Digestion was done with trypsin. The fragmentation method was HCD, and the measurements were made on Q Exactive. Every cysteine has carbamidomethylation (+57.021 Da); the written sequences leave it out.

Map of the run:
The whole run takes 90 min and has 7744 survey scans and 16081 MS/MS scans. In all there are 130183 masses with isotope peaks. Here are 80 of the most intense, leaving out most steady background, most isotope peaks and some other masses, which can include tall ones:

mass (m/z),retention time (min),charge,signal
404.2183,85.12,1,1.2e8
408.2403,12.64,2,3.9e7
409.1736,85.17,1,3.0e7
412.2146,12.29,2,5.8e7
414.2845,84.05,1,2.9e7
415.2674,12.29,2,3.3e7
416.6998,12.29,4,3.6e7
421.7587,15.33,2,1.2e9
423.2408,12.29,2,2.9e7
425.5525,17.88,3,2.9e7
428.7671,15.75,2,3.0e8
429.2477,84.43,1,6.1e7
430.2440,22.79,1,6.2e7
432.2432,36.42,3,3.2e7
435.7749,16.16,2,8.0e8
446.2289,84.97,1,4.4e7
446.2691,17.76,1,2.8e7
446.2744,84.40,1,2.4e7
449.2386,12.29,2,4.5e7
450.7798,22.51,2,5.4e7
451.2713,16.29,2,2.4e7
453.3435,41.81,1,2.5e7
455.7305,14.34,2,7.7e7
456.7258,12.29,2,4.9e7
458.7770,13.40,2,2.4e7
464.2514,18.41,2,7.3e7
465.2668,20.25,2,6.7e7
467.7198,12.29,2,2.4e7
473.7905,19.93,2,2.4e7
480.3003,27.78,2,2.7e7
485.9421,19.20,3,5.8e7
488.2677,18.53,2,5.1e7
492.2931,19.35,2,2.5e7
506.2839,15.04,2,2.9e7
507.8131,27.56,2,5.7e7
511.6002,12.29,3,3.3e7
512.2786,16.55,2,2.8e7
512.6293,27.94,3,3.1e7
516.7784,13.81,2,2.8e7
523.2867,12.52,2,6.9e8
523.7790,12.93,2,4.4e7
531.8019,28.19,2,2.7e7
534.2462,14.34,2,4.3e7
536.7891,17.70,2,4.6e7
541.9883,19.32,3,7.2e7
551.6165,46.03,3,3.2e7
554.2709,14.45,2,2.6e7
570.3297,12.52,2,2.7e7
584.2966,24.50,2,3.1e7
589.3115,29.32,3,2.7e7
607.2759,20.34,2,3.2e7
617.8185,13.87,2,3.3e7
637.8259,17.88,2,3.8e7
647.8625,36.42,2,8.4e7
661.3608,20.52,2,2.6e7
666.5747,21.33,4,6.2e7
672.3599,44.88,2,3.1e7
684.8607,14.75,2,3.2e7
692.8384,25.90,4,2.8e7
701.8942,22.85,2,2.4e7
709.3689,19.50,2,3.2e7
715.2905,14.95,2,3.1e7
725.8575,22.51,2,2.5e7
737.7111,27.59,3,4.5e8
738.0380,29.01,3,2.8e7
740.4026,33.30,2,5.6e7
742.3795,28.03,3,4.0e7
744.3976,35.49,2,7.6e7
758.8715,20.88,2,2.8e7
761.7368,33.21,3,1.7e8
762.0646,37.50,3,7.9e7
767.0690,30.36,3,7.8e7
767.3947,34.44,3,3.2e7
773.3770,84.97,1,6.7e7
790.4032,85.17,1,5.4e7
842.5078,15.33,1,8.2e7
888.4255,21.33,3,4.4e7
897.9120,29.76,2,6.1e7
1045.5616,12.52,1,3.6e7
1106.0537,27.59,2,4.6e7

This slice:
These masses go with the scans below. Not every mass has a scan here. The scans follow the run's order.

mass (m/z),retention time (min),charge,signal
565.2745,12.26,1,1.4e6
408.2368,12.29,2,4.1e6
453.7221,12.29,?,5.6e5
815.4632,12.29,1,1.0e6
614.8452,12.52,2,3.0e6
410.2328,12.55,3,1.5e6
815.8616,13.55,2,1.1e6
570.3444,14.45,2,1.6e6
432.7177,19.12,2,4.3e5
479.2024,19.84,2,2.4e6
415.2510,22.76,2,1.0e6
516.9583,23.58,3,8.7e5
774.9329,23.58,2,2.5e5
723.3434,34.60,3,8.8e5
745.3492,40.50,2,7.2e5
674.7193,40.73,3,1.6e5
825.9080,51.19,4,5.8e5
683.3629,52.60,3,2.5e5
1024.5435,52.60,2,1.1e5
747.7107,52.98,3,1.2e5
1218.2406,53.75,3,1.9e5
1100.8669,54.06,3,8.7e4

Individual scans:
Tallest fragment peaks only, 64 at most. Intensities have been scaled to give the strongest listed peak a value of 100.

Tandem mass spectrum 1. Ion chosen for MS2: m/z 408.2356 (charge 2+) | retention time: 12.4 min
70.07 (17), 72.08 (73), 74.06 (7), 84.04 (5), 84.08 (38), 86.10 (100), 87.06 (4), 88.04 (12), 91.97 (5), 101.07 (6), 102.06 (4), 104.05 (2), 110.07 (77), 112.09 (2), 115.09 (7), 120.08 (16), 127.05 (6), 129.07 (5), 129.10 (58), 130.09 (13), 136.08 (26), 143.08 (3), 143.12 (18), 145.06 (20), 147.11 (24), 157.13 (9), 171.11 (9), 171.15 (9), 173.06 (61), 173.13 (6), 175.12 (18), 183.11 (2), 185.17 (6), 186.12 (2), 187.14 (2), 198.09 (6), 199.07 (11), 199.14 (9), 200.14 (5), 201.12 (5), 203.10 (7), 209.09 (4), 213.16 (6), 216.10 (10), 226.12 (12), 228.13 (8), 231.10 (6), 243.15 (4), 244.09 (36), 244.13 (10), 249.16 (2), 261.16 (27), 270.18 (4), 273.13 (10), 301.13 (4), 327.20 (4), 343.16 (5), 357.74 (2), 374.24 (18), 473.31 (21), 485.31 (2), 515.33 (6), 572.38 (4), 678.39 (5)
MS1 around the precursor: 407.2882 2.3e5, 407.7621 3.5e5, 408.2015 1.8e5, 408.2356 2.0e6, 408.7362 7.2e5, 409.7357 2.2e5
Call: DGAVVLNK
Est. probability: 99%
Assigned peaks:
* 72.08 = immonium V
* 84.08 = immonium K-17
* 86.10 = immonium L/I
* 87.06 = immonium N
* 88.04 = a1
* 101.07 = internal-GA-28
* 129.07 = internal-GA
* 129.10 = y1-18
* 130.09 = y1-17
* 143.12 = internal-AV-28
* 145.06 = a2
* 147.11 = y1
* 171.11 = internal-AV
* 171.15 = internal-VV-28
* 173.06 = b2
* 185.17 = internal-VL-28
* 199.14 = internal-VV
* 200.14 = internal-LN-28
* 213.16 = internal-VL
* 216.10 = a3
* 228.13 = internal-LN
* 243.15 = y2-18
* 244.09 = b3
* 244.13 = y2-17
* 261.16 = y2
* 270.18 = internal-AVV
* 327.20 = internal-VLN
* 343.16 = b4
* 374.24 = y3
* 473.31 = y4
* 572.38 = y5

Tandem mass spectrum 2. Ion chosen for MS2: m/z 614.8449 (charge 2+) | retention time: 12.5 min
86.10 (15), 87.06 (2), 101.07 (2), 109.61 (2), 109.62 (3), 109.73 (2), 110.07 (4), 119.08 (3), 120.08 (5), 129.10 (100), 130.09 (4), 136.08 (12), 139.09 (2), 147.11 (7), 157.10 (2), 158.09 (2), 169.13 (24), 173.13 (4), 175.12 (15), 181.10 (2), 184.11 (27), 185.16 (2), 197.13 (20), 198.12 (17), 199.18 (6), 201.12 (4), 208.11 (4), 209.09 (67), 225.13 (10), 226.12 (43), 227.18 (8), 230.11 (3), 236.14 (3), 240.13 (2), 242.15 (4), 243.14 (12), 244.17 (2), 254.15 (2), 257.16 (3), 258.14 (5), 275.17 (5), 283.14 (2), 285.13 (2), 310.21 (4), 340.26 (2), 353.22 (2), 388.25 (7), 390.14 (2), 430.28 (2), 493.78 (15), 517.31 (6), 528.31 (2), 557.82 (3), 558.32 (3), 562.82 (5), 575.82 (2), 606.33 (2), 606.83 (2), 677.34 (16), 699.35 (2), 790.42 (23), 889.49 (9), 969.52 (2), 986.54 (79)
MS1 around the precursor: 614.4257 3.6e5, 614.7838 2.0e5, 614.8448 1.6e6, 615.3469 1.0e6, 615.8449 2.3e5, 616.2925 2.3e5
Call: NKPVICSAAIR
Est. probability: 99%
Assigned peaks:
* 86.10 = immonium L/I
* 87.06 = a1
* 158.09 = y1-17
* 175.12 = y1
* 225.13 = b2-18
* 226.12 = b2-17
* 230.11 = internal-SAA
* 243.14 = b2
* 310.21 = internal-PVI
* 390.14 = internal-CSAA
* 430.28 = y4
* 493.78 = y9^2
* 517.31 = y5
* 557.82 = y10^2
* 558.32 = y10^2 M+1
* 606.33 = precursor-17^2
* 606.83 = precursor-17^2 M+1
* 677.34 = y6
* 790.42 = y7
* 889.49 = y8
* 969.52 = y9-17
* 986.54 = y9

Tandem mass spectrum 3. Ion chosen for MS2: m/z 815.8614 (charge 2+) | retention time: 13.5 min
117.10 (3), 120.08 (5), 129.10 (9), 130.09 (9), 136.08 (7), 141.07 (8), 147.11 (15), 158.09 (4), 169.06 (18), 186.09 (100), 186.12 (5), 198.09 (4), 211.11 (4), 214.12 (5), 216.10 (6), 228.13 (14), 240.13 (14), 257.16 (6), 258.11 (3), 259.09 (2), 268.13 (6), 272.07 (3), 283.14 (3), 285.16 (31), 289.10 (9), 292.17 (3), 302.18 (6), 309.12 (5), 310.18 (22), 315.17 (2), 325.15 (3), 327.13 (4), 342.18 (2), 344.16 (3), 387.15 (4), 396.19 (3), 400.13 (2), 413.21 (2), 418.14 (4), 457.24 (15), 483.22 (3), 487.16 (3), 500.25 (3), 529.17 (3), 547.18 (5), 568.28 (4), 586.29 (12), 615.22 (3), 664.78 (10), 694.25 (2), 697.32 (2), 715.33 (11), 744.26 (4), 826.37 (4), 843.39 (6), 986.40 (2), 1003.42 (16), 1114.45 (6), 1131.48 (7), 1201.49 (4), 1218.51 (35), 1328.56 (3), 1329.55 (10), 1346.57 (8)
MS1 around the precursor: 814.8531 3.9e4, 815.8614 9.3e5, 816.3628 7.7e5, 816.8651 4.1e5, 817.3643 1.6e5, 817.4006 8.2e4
Call: ANVQSQCQEEFYK
Est. probability: 99%
Assigned peaks:
* 120.08 = immonium F
* 129.10 = y1-18
* 130.09 = y1-17
* 136.08 = immonium Y
* 147.11 = y1
* 158.09 = a2
* 169.06 = b2-17
* 186.09 = b2
* 186.12 = internal-NV-28
* 198.09 = internal-QS-18
* 214.12 = internal-NV
* 216.10 = internal-QS
* 228.13 = internal-VQ
* 257.16 = a3
* 258.11 = internal-QE
* 259.09 = internal-EE
* 268.13 = b3-17
* 285.16 = b3
* 289.10 = internal-QC
* 292.17 = y2-18
* 310.18 = y2
* 315.17 = internal-VQS
* 342.18 = internal-NVQ
* 344.16 = internal-QSQ
* 387.15 = internal-QEE
* 396.19 = b4-17
* 400.13 = internal-CQE-18
* 413.21 = b4
* 418.14 = internal-CQE
* 457.24 = y3
* 483.22 = b5-17
* 500.25 = b5
* 547.18 = internal-CQEE
* 568.28 = y4-18
* 586.29 = y4
* 664.78 = y10-18^2
* 697.32 = y5-18
* 715.33 = y5
* 826.37 = y6-17
* 843.39 = y6
* 986.40 = y7-17
* 1003.42 = y7
* 1114.45 = y8-17
* 1131.48 = y8
* 1201.49 = y9-17
* 1218.51 = y9
* 1328.56 = y10-18
* 1329.55 = y10-17
* 1346.57 = y10

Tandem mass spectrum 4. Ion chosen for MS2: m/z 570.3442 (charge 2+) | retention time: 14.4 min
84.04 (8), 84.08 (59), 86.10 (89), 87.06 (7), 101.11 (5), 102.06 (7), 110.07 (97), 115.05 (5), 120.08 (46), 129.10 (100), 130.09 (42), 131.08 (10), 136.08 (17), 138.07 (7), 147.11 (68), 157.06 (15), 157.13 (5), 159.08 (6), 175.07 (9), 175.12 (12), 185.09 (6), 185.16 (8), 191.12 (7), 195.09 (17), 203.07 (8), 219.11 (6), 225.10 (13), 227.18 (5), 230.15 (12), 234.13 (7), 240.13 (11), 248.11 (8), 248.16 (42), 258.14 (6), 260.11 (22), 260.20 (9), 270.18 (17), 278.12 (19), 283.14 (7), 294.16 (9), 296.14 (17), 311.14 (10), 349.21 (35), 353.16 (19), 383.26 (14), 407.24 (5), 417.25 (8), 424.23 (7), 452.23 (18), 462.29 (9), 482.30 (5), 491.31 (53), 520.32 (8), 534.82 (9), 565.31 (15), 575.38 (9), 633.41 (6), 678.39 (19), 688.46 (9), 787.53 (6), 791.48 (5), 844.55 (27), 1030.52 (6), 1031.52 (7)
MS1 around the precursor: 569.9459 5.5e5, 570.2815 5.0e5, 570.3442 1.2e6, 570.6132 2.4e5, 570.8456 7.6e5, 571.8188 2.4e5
Call: ASHGVILITTK
Est. probability: 99%
Assigned peaks:
* 84.08 = immonium K-17
* 86.10 = immonium L/I
* 101.11 = immonium K
* 110.07 = immonium H
* 129.10 = y1-18
* 130.09 = y1-17
* 131.08 = a2
* 147.11 = y1
* 159.08 = b2
* 195.09 = internal-HG
* 225.10 = internal-SH
* 227.18 = internal-IL
* 230.15 = y2-18
* 248.16 = y2
* 270.18 = internal-GVI
* 278.12 = b3-18
* 294.16 = internal-HGV
* 296.14 = b3
* 349.21 = y3
* 353.16 = b4
* 383.26 = internal-GVIL
* 407.24 = internal-HGVI
* 424.23 = a5
* 452.23 = b5
* 462.29 = y4
* 482.30 = y9-18^2
* 491.31 = y9^2
* 534.82 = y10^2
* 565.31 = b6
* 575.38 = y5
* 678.39 = b7
* 688.46 = y6
* 787.53 = y7
* 791.48 = b8
* 844.55 = y8

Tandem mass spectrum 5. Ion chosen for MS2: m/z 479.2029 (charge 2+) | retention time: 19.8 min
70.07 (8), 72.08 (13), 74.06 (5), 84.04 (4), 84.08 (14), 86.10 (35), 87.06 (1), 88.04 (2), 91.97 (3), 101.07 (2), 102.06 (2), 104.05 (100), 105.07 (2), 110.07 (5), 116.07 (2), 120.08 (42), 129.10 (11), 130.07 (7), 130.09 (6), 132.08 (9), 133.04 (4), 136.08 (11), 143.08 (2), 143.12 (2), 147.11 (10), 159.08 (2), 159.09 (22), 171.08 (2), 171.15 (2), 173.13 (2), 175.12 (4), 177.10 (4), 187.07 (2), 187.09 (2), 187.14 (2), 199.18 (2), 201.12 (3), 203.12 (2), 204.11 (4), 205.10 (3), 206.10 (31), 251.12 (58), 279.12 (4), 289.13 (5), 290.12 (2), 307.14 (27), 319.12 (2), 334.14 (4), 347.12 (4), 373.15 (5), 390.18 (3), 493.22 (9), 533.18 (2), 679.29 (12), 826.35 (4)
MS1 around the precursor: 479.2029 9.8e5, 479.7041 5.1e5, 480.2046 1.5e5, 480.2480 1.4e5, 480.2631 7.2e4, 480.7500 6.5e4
Call: MFGEWCK
Est. probability: 98%
Assigned peaks:
* 84.04 = immonium E-18
* 84.08 = immonium K-17
* 102.06 = immonium E
* 104.05 = immonium M
* 120.08 = immonium F
* 129.10 = y1-18
* 130.09 = y1-17
* 133.04 = immonium C(cam)
* 147.11 = y1
* 159.08 = internal-GE-28
* 159.09 = immonium W
* 177.10 = internal-FG-28
* 187.07 = internal-GE
* 205.10 = internal-FG
* 251.12 = a2
* 279.12 = b2
* 289.13 = y2-18
* 290.12 = y2-17
* 307.14 = y2
* 319.12 = internal-WC-28
* 334.14 = internal-FGE
* 347.12 = internal-WC
* 373.15 = internal-GEW
* 493.22 = y3
* 533.18 = internal-GEWC
* 679.29 = y5
* 826.35 = y6

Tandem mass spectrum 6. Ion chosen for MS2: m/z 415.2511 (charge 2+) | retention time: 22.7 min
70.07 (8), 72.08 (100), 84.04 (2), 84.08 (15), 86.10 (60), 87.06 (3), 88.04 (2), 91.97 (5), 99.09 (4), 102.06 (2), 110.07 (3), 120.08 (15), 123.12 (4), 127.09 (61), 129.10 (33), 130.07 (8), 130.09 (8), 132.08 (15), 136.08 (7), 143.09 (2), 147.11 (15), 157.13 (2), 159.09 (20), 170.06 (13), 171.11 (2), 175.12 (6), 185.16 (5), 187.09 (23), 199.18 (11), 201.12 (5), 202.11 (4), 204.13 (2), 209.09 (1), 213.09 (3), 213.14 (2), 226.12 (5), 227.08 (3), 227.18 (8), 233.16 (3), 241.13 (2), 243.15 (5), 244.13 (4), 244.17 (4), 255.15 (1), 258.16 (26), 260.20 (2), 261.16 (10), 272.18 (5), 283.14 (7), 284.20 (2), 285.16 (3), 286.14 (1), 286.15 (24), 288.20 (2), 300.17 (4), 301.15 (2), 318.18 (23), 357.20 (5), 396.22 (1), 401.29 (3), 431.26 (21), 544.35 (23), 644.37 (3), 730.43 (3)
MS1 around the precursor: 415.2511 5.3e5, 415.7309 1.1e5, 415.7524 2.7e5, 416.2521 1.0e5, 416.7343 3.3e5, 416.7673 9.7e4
Call: VWILGNK
Est. probability: 99%
Assigned peaks:
* 72.08 = immonium V
* 84.08 = immonium K-17
* 86.10 = immonium L/I
* 87.06 = immonium N
* 129.10 = y1-18
* 130.09 = y1-17
* 147.11 = y1
* 159.09 = immonium W
* 171.11 = internal-LG
* 199.18 = internal-IL-28
* 227.18 = internal-IL
* 243.15 = y2-18
* 244.13 = y2-17
* 258.16 = a2
* 261.16 = y2
* 272.18 = internal-WI-28
* 284.20 = internal-ILG
* 285.16 = internal-LGN
* 286.15 = b2
* 300.17 = internal-WI
* 301.15 = y3-17
* 318.18 = y3
* 357.20 = y6-17^2
* 431.26 = y4
* 544.35 = y5
* 730.43 = y6

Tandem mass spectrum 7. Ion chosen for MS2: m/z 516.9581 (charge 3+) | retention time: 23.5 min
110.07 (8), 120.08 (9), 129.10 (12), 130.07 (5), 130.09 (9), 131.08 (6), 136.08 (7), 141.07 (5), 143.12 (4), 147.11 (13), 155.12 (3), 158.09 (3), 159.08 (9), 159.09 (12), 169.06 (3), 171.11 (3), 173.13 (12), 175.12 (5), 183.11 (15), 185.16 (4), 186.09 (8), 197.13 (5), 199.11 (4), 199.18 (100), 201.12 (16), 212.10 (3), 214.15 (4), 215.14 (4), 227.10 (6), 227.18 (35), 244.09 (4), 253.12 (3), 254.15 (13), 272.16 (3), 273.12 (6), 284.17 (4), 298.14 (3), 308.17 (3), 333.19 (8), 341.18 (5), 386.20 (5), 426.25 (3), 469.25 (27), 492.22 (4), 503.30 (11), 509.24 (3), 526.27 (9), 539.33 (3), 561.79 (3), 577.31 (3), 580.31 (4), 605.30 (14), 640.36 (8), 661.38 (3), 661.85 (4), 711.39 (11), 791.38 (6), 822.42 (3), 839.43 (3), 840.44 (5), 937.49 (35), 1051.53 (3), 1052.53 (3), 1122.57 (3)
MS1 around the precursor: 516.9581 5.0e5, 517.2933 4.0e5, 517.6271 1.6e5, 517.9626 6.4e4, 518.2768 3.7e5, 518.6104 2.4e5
Call: LILSANPEAHGLWK
Est. probability: 99%
Assigned peaks:
* 110.07 = immonium H
* 129.10 = y1-18
* 130.09 = y1-17
* 131.08 = internal-SA-28
* 141.07 = internal-SA-18
* 143.12 = internal-GL-28
* 147.11 = y1
* 158.09 = internal-AN-28
* 159.08 = internal-SA
* 159.09 = immonium W
* 171.11 = internal-GL
* 173.13 = internal-LS-28
* 183.11 = internal-LS-18
* 186.09 = internal-AN
* 199.11 = internal-PE-28
* 199.18 = a2
* 201.12 = internal-LS
* 212.10 = internal-NP
* 227.10 = internal-PE
* 227.18 = b2
* 254.15 = internal-LSA-18
* 272.16 = internal-LSA
* 273.12 = internal-SAN
* 298.14 = internal-PEA
* 308.17 = internal-HGL
* 333.19 = y2
* 386.20 = internal-LSAN
* 469.25 = y8^2
* 492.22 = internal-PEAHG
* 503.30 = y4
* 526.27 = y9^2
* 561.79 = y10^2
* 605.30 = y11^2
* 640.36 = y5
* 661.85 = y12^2
* 711.39 = y6
* 840.44 = y7
* 937.49 = y8
* 1051.53 = y9
* 1052.53 = y9 M+1
* 1122.57 = y10

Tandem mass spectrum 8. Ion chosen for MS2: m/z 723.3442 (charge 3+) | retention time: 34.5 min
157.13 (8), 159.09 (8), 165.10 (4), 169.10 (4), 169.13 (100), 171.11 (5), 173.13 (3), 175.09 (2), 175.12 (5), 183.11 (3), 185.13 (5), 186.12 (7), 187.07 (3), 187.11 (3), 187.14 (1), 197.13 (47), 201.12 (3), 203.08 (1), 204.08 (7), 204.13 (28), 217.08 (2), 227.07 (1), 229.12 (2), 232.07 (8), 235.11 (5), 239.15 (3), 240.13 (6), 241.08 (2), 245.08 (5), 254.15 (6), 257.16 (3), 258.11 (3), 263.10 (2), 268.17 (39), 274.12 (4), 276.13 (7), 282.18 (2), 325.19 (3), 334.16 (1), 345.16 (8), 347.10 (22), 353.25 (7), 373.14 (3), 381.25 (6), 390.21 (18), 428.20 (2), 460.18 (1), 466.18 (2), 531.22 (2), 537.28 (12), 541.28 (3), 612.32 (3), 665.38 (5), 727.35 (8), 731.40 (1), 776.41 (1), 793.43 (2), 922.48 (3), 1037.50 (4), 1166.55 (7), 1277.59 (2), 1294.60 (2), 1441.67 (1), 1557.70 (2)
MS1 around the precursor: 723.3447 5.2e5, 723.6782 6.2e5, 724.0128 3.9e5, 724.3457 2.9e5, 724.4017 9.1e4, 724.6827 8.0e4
Call: PVALCADFQEDEQKFWGK
Est. probability: 99%
Assigned peaks:
* 157.13 = internal-AL-28
* 159.09 = immonium W
* 169.13 = a2
* 171.11 = internal-VA
* 185.13 = internal-AL
* 186.12 = y2-18
* 187.07 = internal-AD
* 187.11 = y2-17
* 197.13 = b2
* 204.08 = internal-CA-28
* 204.13 = y2
* 217.08 = internal-ED-28
* 227.07 = internal-ED-18
* 232.07 = internal-CA
* 235.11 = internal-DF-28
* 245.08 = internal-ED
* 257.16 = internal-QK
* 258.11 = internal-QE
* 263.10 = internal-DF
* 268.17 = b3
* 274.12 = internal-LC
* 276.13 = internal-FQ
* 334.16 = internal-FW
* 345.16 = internal-ALC
* 347.10 = internal-CAD
* 353.25 = a4
* 373.14 = internal-QED
* 381.25 = b4
* 390.21 = y3
* 460.18 = internal-LCAD
* 537.28 = y4
* 541.28 = b5
* 612.32 = b6
* 665.38 = y5
* 727.35 = b7
* 776.41 = y6-17
* 793.43 = y6
* 922.48 = y7
* 1037.50 = y8
* 1166.55 = y9
* 1277.59 = y10-17
* 1294.60 = y10
* 1441.67 = y11

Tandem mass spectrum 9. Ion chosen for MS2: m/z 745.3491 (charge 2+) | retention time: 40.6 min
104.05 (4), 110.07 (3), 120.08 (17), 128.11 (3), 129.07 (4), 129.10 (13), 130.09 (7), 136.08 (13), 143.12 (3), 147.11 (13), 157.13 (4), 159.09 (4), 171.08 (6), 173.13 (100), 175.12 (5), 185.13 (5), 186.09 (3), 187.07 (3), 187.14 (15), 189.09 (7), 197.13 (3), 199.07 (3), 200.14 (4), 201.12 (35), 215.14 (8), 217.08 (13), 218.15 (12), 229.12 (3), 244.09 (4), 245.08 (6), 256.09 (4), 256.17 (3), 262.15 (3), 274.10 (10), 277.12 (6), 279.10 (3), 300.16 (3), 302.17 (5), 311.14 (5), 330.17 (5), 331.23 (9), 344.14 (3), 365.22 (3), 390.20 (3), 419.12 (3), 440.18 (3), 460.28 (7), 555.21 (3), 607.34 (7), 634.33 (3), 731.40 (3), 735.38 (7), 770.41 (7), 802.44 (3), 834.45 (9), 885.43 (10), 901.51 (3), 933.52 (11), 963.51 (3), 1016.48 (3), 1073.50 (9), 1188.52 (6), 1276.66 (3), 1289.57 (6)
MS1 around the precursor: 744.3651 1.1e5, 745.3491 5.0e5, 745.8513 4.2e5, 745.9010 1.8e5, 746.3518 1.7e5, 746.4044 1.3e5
Call: SLTDGMDYFELAK
Est. probability: 99%
Assigned peaks:
* 104.05 = immonium M
* 120.08 = immonium F
* 129.10 = y1-18
* 130.09 = y1-17
* 136.08 = immonium Y
* 147.11 = y1
* 157.13 = internal-LA-28
* 173.13 = a2
* 185.13 = internal-LA
* 187.14 = internal-LT-28
* 189.09 = internal-TD-28
* 197.13 = internal-LT-18
* 199.07 = internal-TD-18
* 200.14 = y2-18
* 201.12 = b2
* 215.14 = internal-LT
* 217.08 = internal-TD
* 218.15 = y2
* 256.09 = internal-TDG-18
* 274.10 = internal-TDG
* 277.12 = internal-FE
* 279.10 = internal-DY
* 302.17 = b3
* 311.14 = internal-YF
* 330.17 = internal-LTD
* 331.23 = y3
* 390.20 = internal-FEL
* 419.12 = internal-DGMD
* 440.18 = internal-YFE
* 460.28 = y4
* 555.21 = internal-DYFE
* 607.34 = y5
* 770.41 = y6
* 885.43 = y7
* 1016.48 = y8
* 1073.50 = y9
* 1188.52 = y10
* 1289.57 = y11

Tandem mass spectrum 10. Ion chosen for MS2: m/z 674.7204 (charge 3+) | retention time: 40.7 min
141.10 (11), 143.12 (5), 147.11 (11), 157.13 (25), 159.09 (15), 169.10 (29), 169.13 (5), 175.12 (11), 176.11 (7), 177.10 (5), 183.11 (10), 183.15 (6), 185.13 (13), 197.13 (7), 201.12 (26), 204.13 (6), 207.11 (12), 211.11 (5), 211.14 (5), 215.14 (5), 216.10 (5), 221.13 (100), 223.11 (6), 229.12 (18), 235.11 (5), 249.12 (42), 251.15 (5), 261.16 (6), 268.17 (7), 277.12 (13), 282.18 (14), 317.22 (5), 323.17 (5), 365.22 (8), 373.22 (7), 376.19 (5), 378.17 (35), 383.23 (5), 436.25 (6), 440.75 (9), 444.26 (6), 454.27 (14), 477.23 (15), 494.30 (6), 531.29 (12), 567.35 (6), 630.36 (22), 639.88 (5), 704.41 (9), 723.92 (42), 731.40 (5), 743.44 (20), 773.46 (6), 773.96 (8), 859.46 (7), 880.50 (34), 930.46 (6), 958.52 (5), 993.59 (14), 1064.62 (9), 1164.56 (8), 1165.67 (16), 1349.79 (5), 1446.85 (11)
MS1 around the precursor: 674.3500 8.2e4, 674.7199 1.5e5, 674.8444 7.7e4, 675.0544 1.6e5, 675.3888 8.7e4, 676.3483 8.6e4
Call: TFEVVPAITALHIVSAPTR
Est. probability: 99%
Assigned peaks:
* 141.10 = internal-PA-28
* 157.13 = internal-AI-28
* 169.10 = internal-PA
* 169.13 = internal-VP-28
* 175.12 = y1
* 185.13 = internal-AI
* 197.13 = internal-VP
* 201.12 = internal-EV-28
* 211.11 = internal-EV-18
* 215.14 = internal-IT
* 221.13 = a2
* 229.12 = internal-EV
* 249.12 = b2
* 251.15 = internal-LH
* 268.17 = internal-VPA
* 277.12 = internal-FE
* 282.18 = internal-PAI
* 373.22 = y3
* 376.19 = internal-FEV
* 378.17 = b3
* 383.23 = internal-PAIT
* 440.75 = y8^2
* 444.26 = y4
* 454.27 = internal-PAITA
* 477.23 = b4
* 531.29 = y5
* 567.35 = internal-PAITAL
* 630.36 = y6
* 639.88 = y12^2
* 723.92 = y14^2
* 743.44 = y7
* 773.46 = y15^2
* 773.96 = y15^2 M+1
* 880.50 = y8
* 958.52 = b9
* 993.59 = y9
* 1064.62 = y10
* 1165.67 = y11
* 1349.79 = y13
* 1446.85 = y14

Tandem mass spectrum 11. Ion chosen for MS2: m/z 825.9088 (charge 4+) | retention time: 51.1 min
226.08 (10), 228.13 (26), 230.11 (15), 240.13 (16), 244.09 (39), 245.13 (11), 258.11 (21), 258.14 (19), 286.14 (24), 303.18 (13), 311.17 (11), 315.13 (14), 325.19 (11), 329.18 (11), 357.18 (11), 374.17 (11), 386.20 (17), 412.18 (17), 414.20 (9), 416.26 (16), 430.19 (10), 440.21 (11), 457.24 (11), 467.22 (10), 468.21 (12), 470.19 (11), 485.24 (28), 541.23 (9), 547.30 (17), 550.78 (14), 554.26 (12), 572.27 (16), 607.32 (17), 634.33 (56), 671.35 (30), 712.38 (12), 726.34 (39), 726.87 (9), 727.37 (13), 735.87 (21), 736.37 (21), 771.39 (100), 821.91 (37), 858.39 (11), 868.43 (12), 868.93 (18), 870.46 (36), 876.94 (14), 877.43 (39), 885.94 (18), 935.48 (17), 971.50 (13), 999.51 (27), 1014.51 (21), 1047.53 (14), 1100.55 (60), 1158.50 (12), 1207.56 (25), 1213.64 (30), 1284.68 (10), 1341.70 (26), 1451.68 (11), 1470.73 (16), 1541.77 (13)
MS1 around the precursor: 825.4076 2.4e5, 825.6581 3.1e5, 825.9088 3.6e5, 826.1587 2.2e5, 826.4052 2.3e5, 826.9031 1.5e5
Call: GLDQASTNAQDGVSSVQTAEGALTEVHSMLQR
Est. probability: 90%
Assigned peaks:
* 228.13 = internal-VQ
* 230.11 = internal-QT
* 244.09 = internal-DQ
* 258.11 = internal-AEG
* 258.14 = a3
* 286.14 = b3
* 303.18 = y2
* 311.17 = internal-VQT-18
* 315.13 = internal-DQA
* 329.18 = internal-VQT
* 357.18 = internal-LDQ
* 374.17 = internal-ASTN
* 386.20 = y6^2
* 414.20 = b4
* 416.26 = y3
* 430.19 = internal-QTAE
* 457.24 = a5
* 467.22 = b5-18
* 468.21 = b5-17
* 485.24 = b5
* 547.30 = y4
* 550.78 = y9^2
* 554.26 = b6-18
* 572.27 = b6
* 607.32 = y10^2
* 634.33 = y5
* 671.35 = y12^2
* 726.87 = y13-18^2
* 727.37 = y13-17^2
* 735.87 = y13^2
* 736.37 = y13^2 M+1
* 771.39 = y6
* 821.91 = y15^2
* 858.39 = b9
* 870.46 = y7
* 876.94 = y16-18^2
* 877.43 = y16-17^2
* 885.94 = y16^2
* 935.48 = y17^2
* 999.51 = y8
* 1100.55 = y9
* 1158.50 = b12
* 1213.64 = y10
* 1284.68 = y11
* 1341.70 = y12
* 1470.73 = y13
* 1541.77 = y14

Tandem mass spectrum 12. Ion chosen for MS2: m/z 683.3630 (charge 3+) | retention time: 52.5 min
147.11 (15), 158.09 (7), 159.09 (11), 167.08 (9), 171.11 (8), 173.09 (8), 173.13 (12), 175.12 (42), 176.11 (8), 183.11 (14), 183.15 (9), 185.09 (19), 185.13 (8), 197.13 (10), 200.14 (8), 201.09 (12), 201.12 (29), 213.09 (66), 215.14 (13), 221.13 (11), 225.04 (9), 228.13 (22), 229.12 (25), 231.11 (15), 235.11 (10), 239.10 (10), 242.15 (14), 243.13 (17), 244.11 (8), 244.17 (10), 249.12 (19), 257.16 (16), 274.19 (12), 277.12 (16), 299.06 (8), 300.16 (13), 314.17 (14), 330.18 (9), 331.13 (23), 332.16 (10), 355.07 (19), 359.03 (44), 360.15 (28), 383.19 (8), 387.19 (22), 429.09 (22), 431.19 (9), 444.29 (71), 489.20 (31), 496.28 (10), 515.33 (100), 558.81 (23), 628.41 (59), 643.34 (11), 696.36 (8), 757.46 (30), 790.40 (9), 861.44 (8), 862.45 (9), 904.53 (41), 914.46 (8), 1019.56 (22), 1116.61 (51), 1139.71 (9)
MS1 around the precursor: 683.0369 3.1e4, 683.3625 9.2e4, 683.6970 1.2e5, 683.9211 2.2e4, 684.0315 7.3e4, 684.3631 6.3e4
Call: FTVEALEAAPDFEIAGIVR
Est. probability: 99%
Assigned peaks:
* 158.09 = y1-17
* 171.11 = internal-GI
* 173.09 = internal-EA-28
* 173.13 = internal-TV-28
* 175.12 = y1
* 183.11 = internal-TV-18
* 185.09 = internal-PD-28
* 185.13 = internal-AL
* 201.09 = internal-EA
* 201.12 = internal-TV
* 213.09 = internal-PD
* 215.14 = internal-LE-28
* 221.13 = a2
* 229.12 = internal-VE
* 231.11 = b2-18
* 242.15 = internal-IAG
* 243.13 = internal-LE
* 249.12 = b2
* 257.16 = y2-17
* 274.19 = y2
* 277.12 = internal-FE
* 300.16 = internal-VEA
* 314.17 = internal-EAL
* 330.18 = b3-18
* 360.15 = internal-PDF
* 431.19 = internal-APDF
* 444.29 = y4
* 489.20 = internal-PDFE
* 515.33 = y5
* 558.81 = y10^2
* 628.41 = y6
* 643.34 = b6-18
* 757.46 = y7
* 790.40 = b7
* 861.44 = b8
* 904.53 = y8
* 914.46 = b9-18
* 1019.56 = y9
* 1116.61 = y10

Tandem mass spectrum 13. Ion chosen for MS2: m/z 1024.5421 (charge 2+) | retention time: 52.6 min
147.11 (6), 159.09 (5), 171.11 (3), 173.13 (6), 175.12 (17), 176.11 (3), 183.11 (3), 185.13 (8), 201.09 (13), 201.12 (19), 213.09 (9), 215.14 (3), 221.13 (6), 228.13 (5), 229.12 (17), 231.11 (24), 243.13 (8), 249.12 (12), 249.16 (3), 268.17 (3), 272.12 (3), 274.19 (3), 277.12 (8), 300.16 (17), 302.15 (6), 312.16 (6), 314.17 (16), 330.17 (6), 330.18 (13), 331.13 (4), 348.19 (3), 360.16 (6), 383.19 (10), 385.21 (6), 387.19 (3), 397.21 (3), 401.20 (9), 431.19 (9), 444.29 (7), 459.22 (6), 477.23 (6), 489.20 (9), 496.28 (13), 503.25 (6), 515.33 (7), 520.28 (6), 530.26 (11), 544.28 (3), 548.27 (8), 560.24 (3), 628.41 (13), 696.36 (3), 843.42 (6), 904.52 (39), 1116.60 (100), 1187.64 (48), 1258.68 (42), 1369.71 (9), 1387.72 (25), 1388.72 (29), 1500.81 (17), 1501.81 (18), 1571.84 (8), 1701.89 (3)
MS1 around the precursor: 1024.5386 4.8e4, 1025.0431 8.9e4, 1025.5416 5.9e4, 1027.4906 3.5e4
The same neutral mass as scan 12, at another charge and at about the same time. The peaks in common include scan 12's b2, y1, y2, y4, y5, y6, y8 and y10.
Call: FTVEALEAAPDFEIAGIVR
Est. probability: 99%
Assigned peaks:
* 171.11 = internal-GI
* 173.13 = internal-TV-28
* 175.12 = y1
* 183.11 = internal-TV-18
* 185.13 = internal-AL
* 201.09 = internal-EA
* 201.12 = internal-TV
* 213.09 = internal-PD
* 215.14 = internal-LE-28
* 221.13 = a2
* 229.12 = internal-VE
* 231.11 = b2-18
* 243.13 = internal-LE
* 249.12 = b2
* 272.12 = internal-EAA
* 274.19 = y2
* 277.12 = internal-FE
* 300.16 = internal-VEA
* 312.16 = internal-TVE-18
* 314.17 = internal-EAL
* 330.17 = internal-TVE
* 330.18 = b3-18
* 348.19 = b3
* 360.16 = internal-PDF
* 385.21 = internal-ALEA
* 401.20 = internal-TVEA
* 431.19 = internal-APDF
* 444.29 = y4
* 459.22 = b4-18
* 477.23 = b4
* 489.20 = internal-PDFE
* 515.33 = y5
* 520.28 = a5
* 530.26 = b5-18
* 548.27 = b5
* 628.41 = y6
* 843.42 = b8-18
* 904.52 = y8
* 1116.60 = y10
* 1187.64 = y11
* 1258.68 = y12
* 1369.71 = y13-18
* 1387.72 = y13
* 1388.72 = y13 M+1
* 1500.81 = y14
* 1501.81 = y14 M+1
* 1571.84 = y15

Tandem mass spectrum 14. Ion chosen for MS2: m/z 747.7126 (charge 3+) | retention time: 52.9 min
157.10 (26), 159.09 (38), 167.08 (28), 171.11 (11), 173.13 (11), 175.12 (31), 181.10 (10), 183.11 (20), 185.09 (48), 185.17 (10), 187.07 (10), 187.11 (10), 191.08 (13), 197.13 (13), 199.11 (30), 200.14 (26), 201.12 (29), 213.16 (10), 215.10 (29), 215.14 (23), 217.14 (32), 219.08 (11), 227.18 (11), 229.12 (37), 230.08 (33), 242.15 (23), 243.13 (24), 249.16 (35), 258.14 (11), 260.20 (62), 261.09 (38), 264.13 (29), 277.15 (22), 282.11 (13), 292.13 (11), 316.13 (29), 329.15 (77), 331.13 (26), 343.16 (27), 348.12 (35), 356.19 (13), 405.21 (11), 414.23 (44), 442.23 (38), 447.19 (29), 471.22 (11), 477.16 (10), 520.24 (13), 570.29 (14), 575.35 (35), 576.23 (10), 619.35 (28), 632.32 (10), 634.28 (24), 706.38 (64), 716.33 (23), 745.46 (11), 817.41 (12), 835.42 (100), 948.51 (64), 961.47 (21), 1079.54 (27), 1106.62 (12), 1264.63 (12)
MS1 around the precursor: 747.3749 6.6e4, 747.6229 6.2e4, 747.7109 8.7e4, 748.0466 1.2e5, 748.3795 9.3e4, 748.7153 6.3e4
Call: VDNIQYLDPSM[Oxidation]IQ[Deamidated]SMEVLK via the M+1 peak
Est. probability: 90%
Assigned peaks:
* 187.11 = a2
* 215.10 = b2
* 260.20 = y2
* 329.15 = b3
* 343.16 = internal-DNI
* 348.12 = internal-Q[Deamidated]SM
* 356.19 = internal-NIQ
* 405.21 = internal-IQY
* 414.23 = a4
* 442.23 = b4
* 447.19 = internal-SMEV
* 471.22 = internal-DNIQ
* 477.16 = internal-Q[Deamidated]SME
* 520.24 = internal-QYLD
* 570.29 = b5
* 619.35 = y5
* 706.38 = y6
* 716.33 = b6-17
* 817.41 = y7-18
* 835.42 = y7
* 948.51 = y8
* 961.47 = b8

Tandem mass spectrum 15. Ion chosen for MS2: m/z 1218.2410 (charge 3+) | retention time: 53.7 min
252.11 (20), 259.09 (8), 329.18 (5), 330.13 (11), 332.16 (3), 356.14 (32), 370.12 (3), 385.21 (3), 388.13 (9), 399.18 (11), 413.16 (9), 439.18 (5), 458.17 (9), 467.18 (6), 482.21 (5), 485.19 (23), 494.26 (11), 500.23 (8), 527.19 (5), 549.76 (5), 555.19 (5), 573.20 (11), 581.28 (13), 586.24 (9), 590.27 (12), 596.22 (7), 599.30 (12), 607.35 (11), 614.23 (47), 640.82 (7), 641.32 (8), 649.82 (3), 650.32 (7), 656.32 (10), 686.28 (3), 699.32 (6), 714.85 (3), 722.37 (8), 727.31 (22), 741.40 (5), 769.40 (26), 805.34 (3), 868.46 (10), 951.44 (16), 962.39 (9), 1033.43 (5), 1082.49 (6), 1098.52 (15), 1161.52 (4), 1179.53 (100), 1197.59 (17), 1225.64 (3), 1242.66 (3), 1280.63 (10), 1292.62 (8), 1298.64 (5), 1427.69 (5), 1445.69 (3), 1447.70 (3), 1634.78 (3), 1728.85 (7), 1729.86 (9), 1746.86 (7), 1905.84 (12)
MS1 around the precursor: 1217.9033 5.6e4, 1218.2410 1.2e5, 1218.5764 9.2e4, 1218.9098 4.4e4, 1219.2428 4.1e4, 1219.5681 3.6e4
Call: NHFTVGIVDDVTFTSLPEEEEIPMGGDDLFEAK via the M+1 peak
Est. probability: 99%
Assigned peaks:
* 252.11 = b2
* 259.09 = internal-EE
* 329.18 = y3-18
* 330.13 = internal-VDD
* 356.14 = internal-PEE
* 370.12 = internal-EEE-18
* 385.21 = b7^2
* 388.13 = internal-EEE
* 399.18 = b3
* 458.17 = internal-PMGGD
* 482.21 = b4-18
* 485.19 = internal-PEEE
* 494.26 = y4
* 500.23 = b4
* 549.76 = b10^2
* 573.20 = internal-PMGGDD
* 581.28 = b5-18
* 590.27 = y11^2
* 599.30 = b5
* 607.35 = y5
* 614.23 = internal-PEEEE
* 640.82 = b12-18^2
* 641.32 = b12-18^2 M+1
* 649.82 = b12^2
* 650.32 = b12^2 M+1
* 656.32 = b6
* 714.85 = b13-17^2
* 722.37 = y6
* 727.31 = internal-PEEEEI
* 741.40 = a7
* 769.40 = b7
* 868.46 = b8
* 951.44 = y9
* 1082.49 = y10
* 1098.52 = b10
* 1161.52 = y11-18
* 1179.53 = y11
* 1197.59 = b11
* 1280.63 = b12-18
* 1292.62 = y12
* 1298.64 = b12
* 1427.69 = b13-18
* 1445.69 = b13
* 1728.85 = b16-18
* 1729.86 = b16-17
* 1746.86 = b16
* 1905.84 = y17

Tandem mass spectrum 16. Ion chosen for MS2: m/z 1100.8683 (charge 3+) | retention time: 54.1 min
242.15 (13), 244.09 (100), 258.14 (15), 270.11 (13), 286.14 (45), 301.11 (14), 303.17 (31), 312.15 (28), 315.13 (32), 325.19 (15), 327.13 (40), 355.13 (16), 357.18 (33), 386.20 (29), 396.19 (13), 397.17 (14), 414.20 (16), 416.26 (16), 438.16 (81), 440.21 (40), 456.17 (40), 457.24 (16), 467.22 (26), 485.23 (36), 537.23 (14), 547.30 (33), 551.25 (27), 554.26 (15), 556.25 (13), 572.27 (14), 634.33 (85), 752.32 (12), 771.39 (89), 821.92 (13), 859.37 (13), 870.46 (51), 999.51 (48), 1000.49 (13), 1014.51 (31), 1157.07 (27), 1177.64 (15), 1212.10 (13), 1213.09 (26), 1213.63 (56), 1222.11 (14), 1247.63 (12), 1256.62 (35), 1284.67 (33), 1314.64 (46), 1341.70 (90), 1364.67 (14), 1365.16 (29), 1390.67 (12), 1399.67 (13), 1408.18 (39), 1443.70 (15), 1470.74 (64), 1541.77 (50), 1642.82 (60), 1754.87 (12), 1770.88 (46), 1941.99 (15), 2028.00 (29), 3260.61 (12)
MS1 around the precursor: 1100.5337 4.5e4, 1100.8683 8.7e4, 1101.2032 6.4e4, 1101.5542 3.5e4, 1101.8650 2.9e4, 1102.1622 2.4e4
Same neutral mass as scan 11, in a different charge state, but 3 min later. Recurring here: that scan's y7, y8, y10, y11, y12, y13, y14 and y15^2.
Call: GLDQASTNAQDGVSSVQTAEGALTEVHSMLQR
Est. probability: 99%
Assigned peaks:
* 242.15 = internal-LQ
* 244.09 = internal-DQ
* 258.14 = a3
* 286.14 = b3
* 301.11 = internal-QDG
* 315.13 = internal-DQA
* 357.18 = internal-LDQ
* 386.20 = y6^2
* 396.19 = b4-18
* 397.17 = b4-17
* 414.20 = b4
* 416.26 = y3
* 457.24 = a5
* 467.22 = b5-18
* 485.23 = b5
* 547.30 = y4
* 554.26 = b6-18
* 572.27 = b6
* 634.33 = y5
* 771.39 = y6
* 821.92 = y15^2
* 870.46 = y7
* 999.51 = y8
* 1213.09 = y23-18^2
* 1213.63 = y10
* 1222.11 = y23^2
* 1284.67 = y11
* 1314.64 = y25^2
* 1341.70 = y12
* 1365.16 = y26^2
* 1399.67 = y27-18^2
* 1470.74 = y13
* 1541.77 = y14
* 1642.82 = y15
* 1770.88 = y16

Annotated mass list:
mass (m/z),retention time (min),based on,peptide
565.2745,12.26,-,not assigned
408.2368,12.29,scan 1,DGAVVLNK
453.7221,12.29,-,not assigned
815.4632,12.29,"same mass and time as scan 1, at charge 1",DGAVVLNK
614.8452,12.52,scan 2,NKPVICSAAIR
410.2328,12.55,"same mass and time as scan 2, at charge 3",NKPVICSAAIR
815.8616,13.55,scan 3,ANVQSQCQEEFYK
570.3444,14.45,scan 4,ASHGVILITTK
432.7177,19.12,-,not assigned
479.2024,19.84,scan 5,MFGEWCK
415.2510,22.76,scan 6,VWILGNK
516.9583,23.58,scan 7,LILSANPEAHGLWK
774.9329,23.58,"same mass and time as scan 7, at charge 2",LILSANPEAHGLWK
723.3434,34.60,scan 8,PVALCADFQEDEQKFWGK
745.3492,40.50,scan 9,SLTDGMDYFELAK
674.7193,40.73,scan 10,TFEVVPAITALHIVSAPTR
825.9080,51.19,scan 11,GLDQASTNAQDGVSSVQTAEGALTEVHSMLQR
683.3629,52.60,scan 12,FTVEALEAAPDFEIAGIVR
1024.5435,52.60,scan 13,FTVEALEAAPDFEIAGIVR
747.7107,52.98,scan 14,VDNIQYLDPSM[Oxidation]IQ[Deamidated]SMEVLK via the M+1 peak
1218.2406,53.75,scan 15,NHFTVGIVDDVTFTSLPEEEEIPMGGDDLFEAK via the M+1 peak
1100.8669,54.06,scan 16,GLDQASTNAQDGVSSVQTAEGALTEVHSMLQR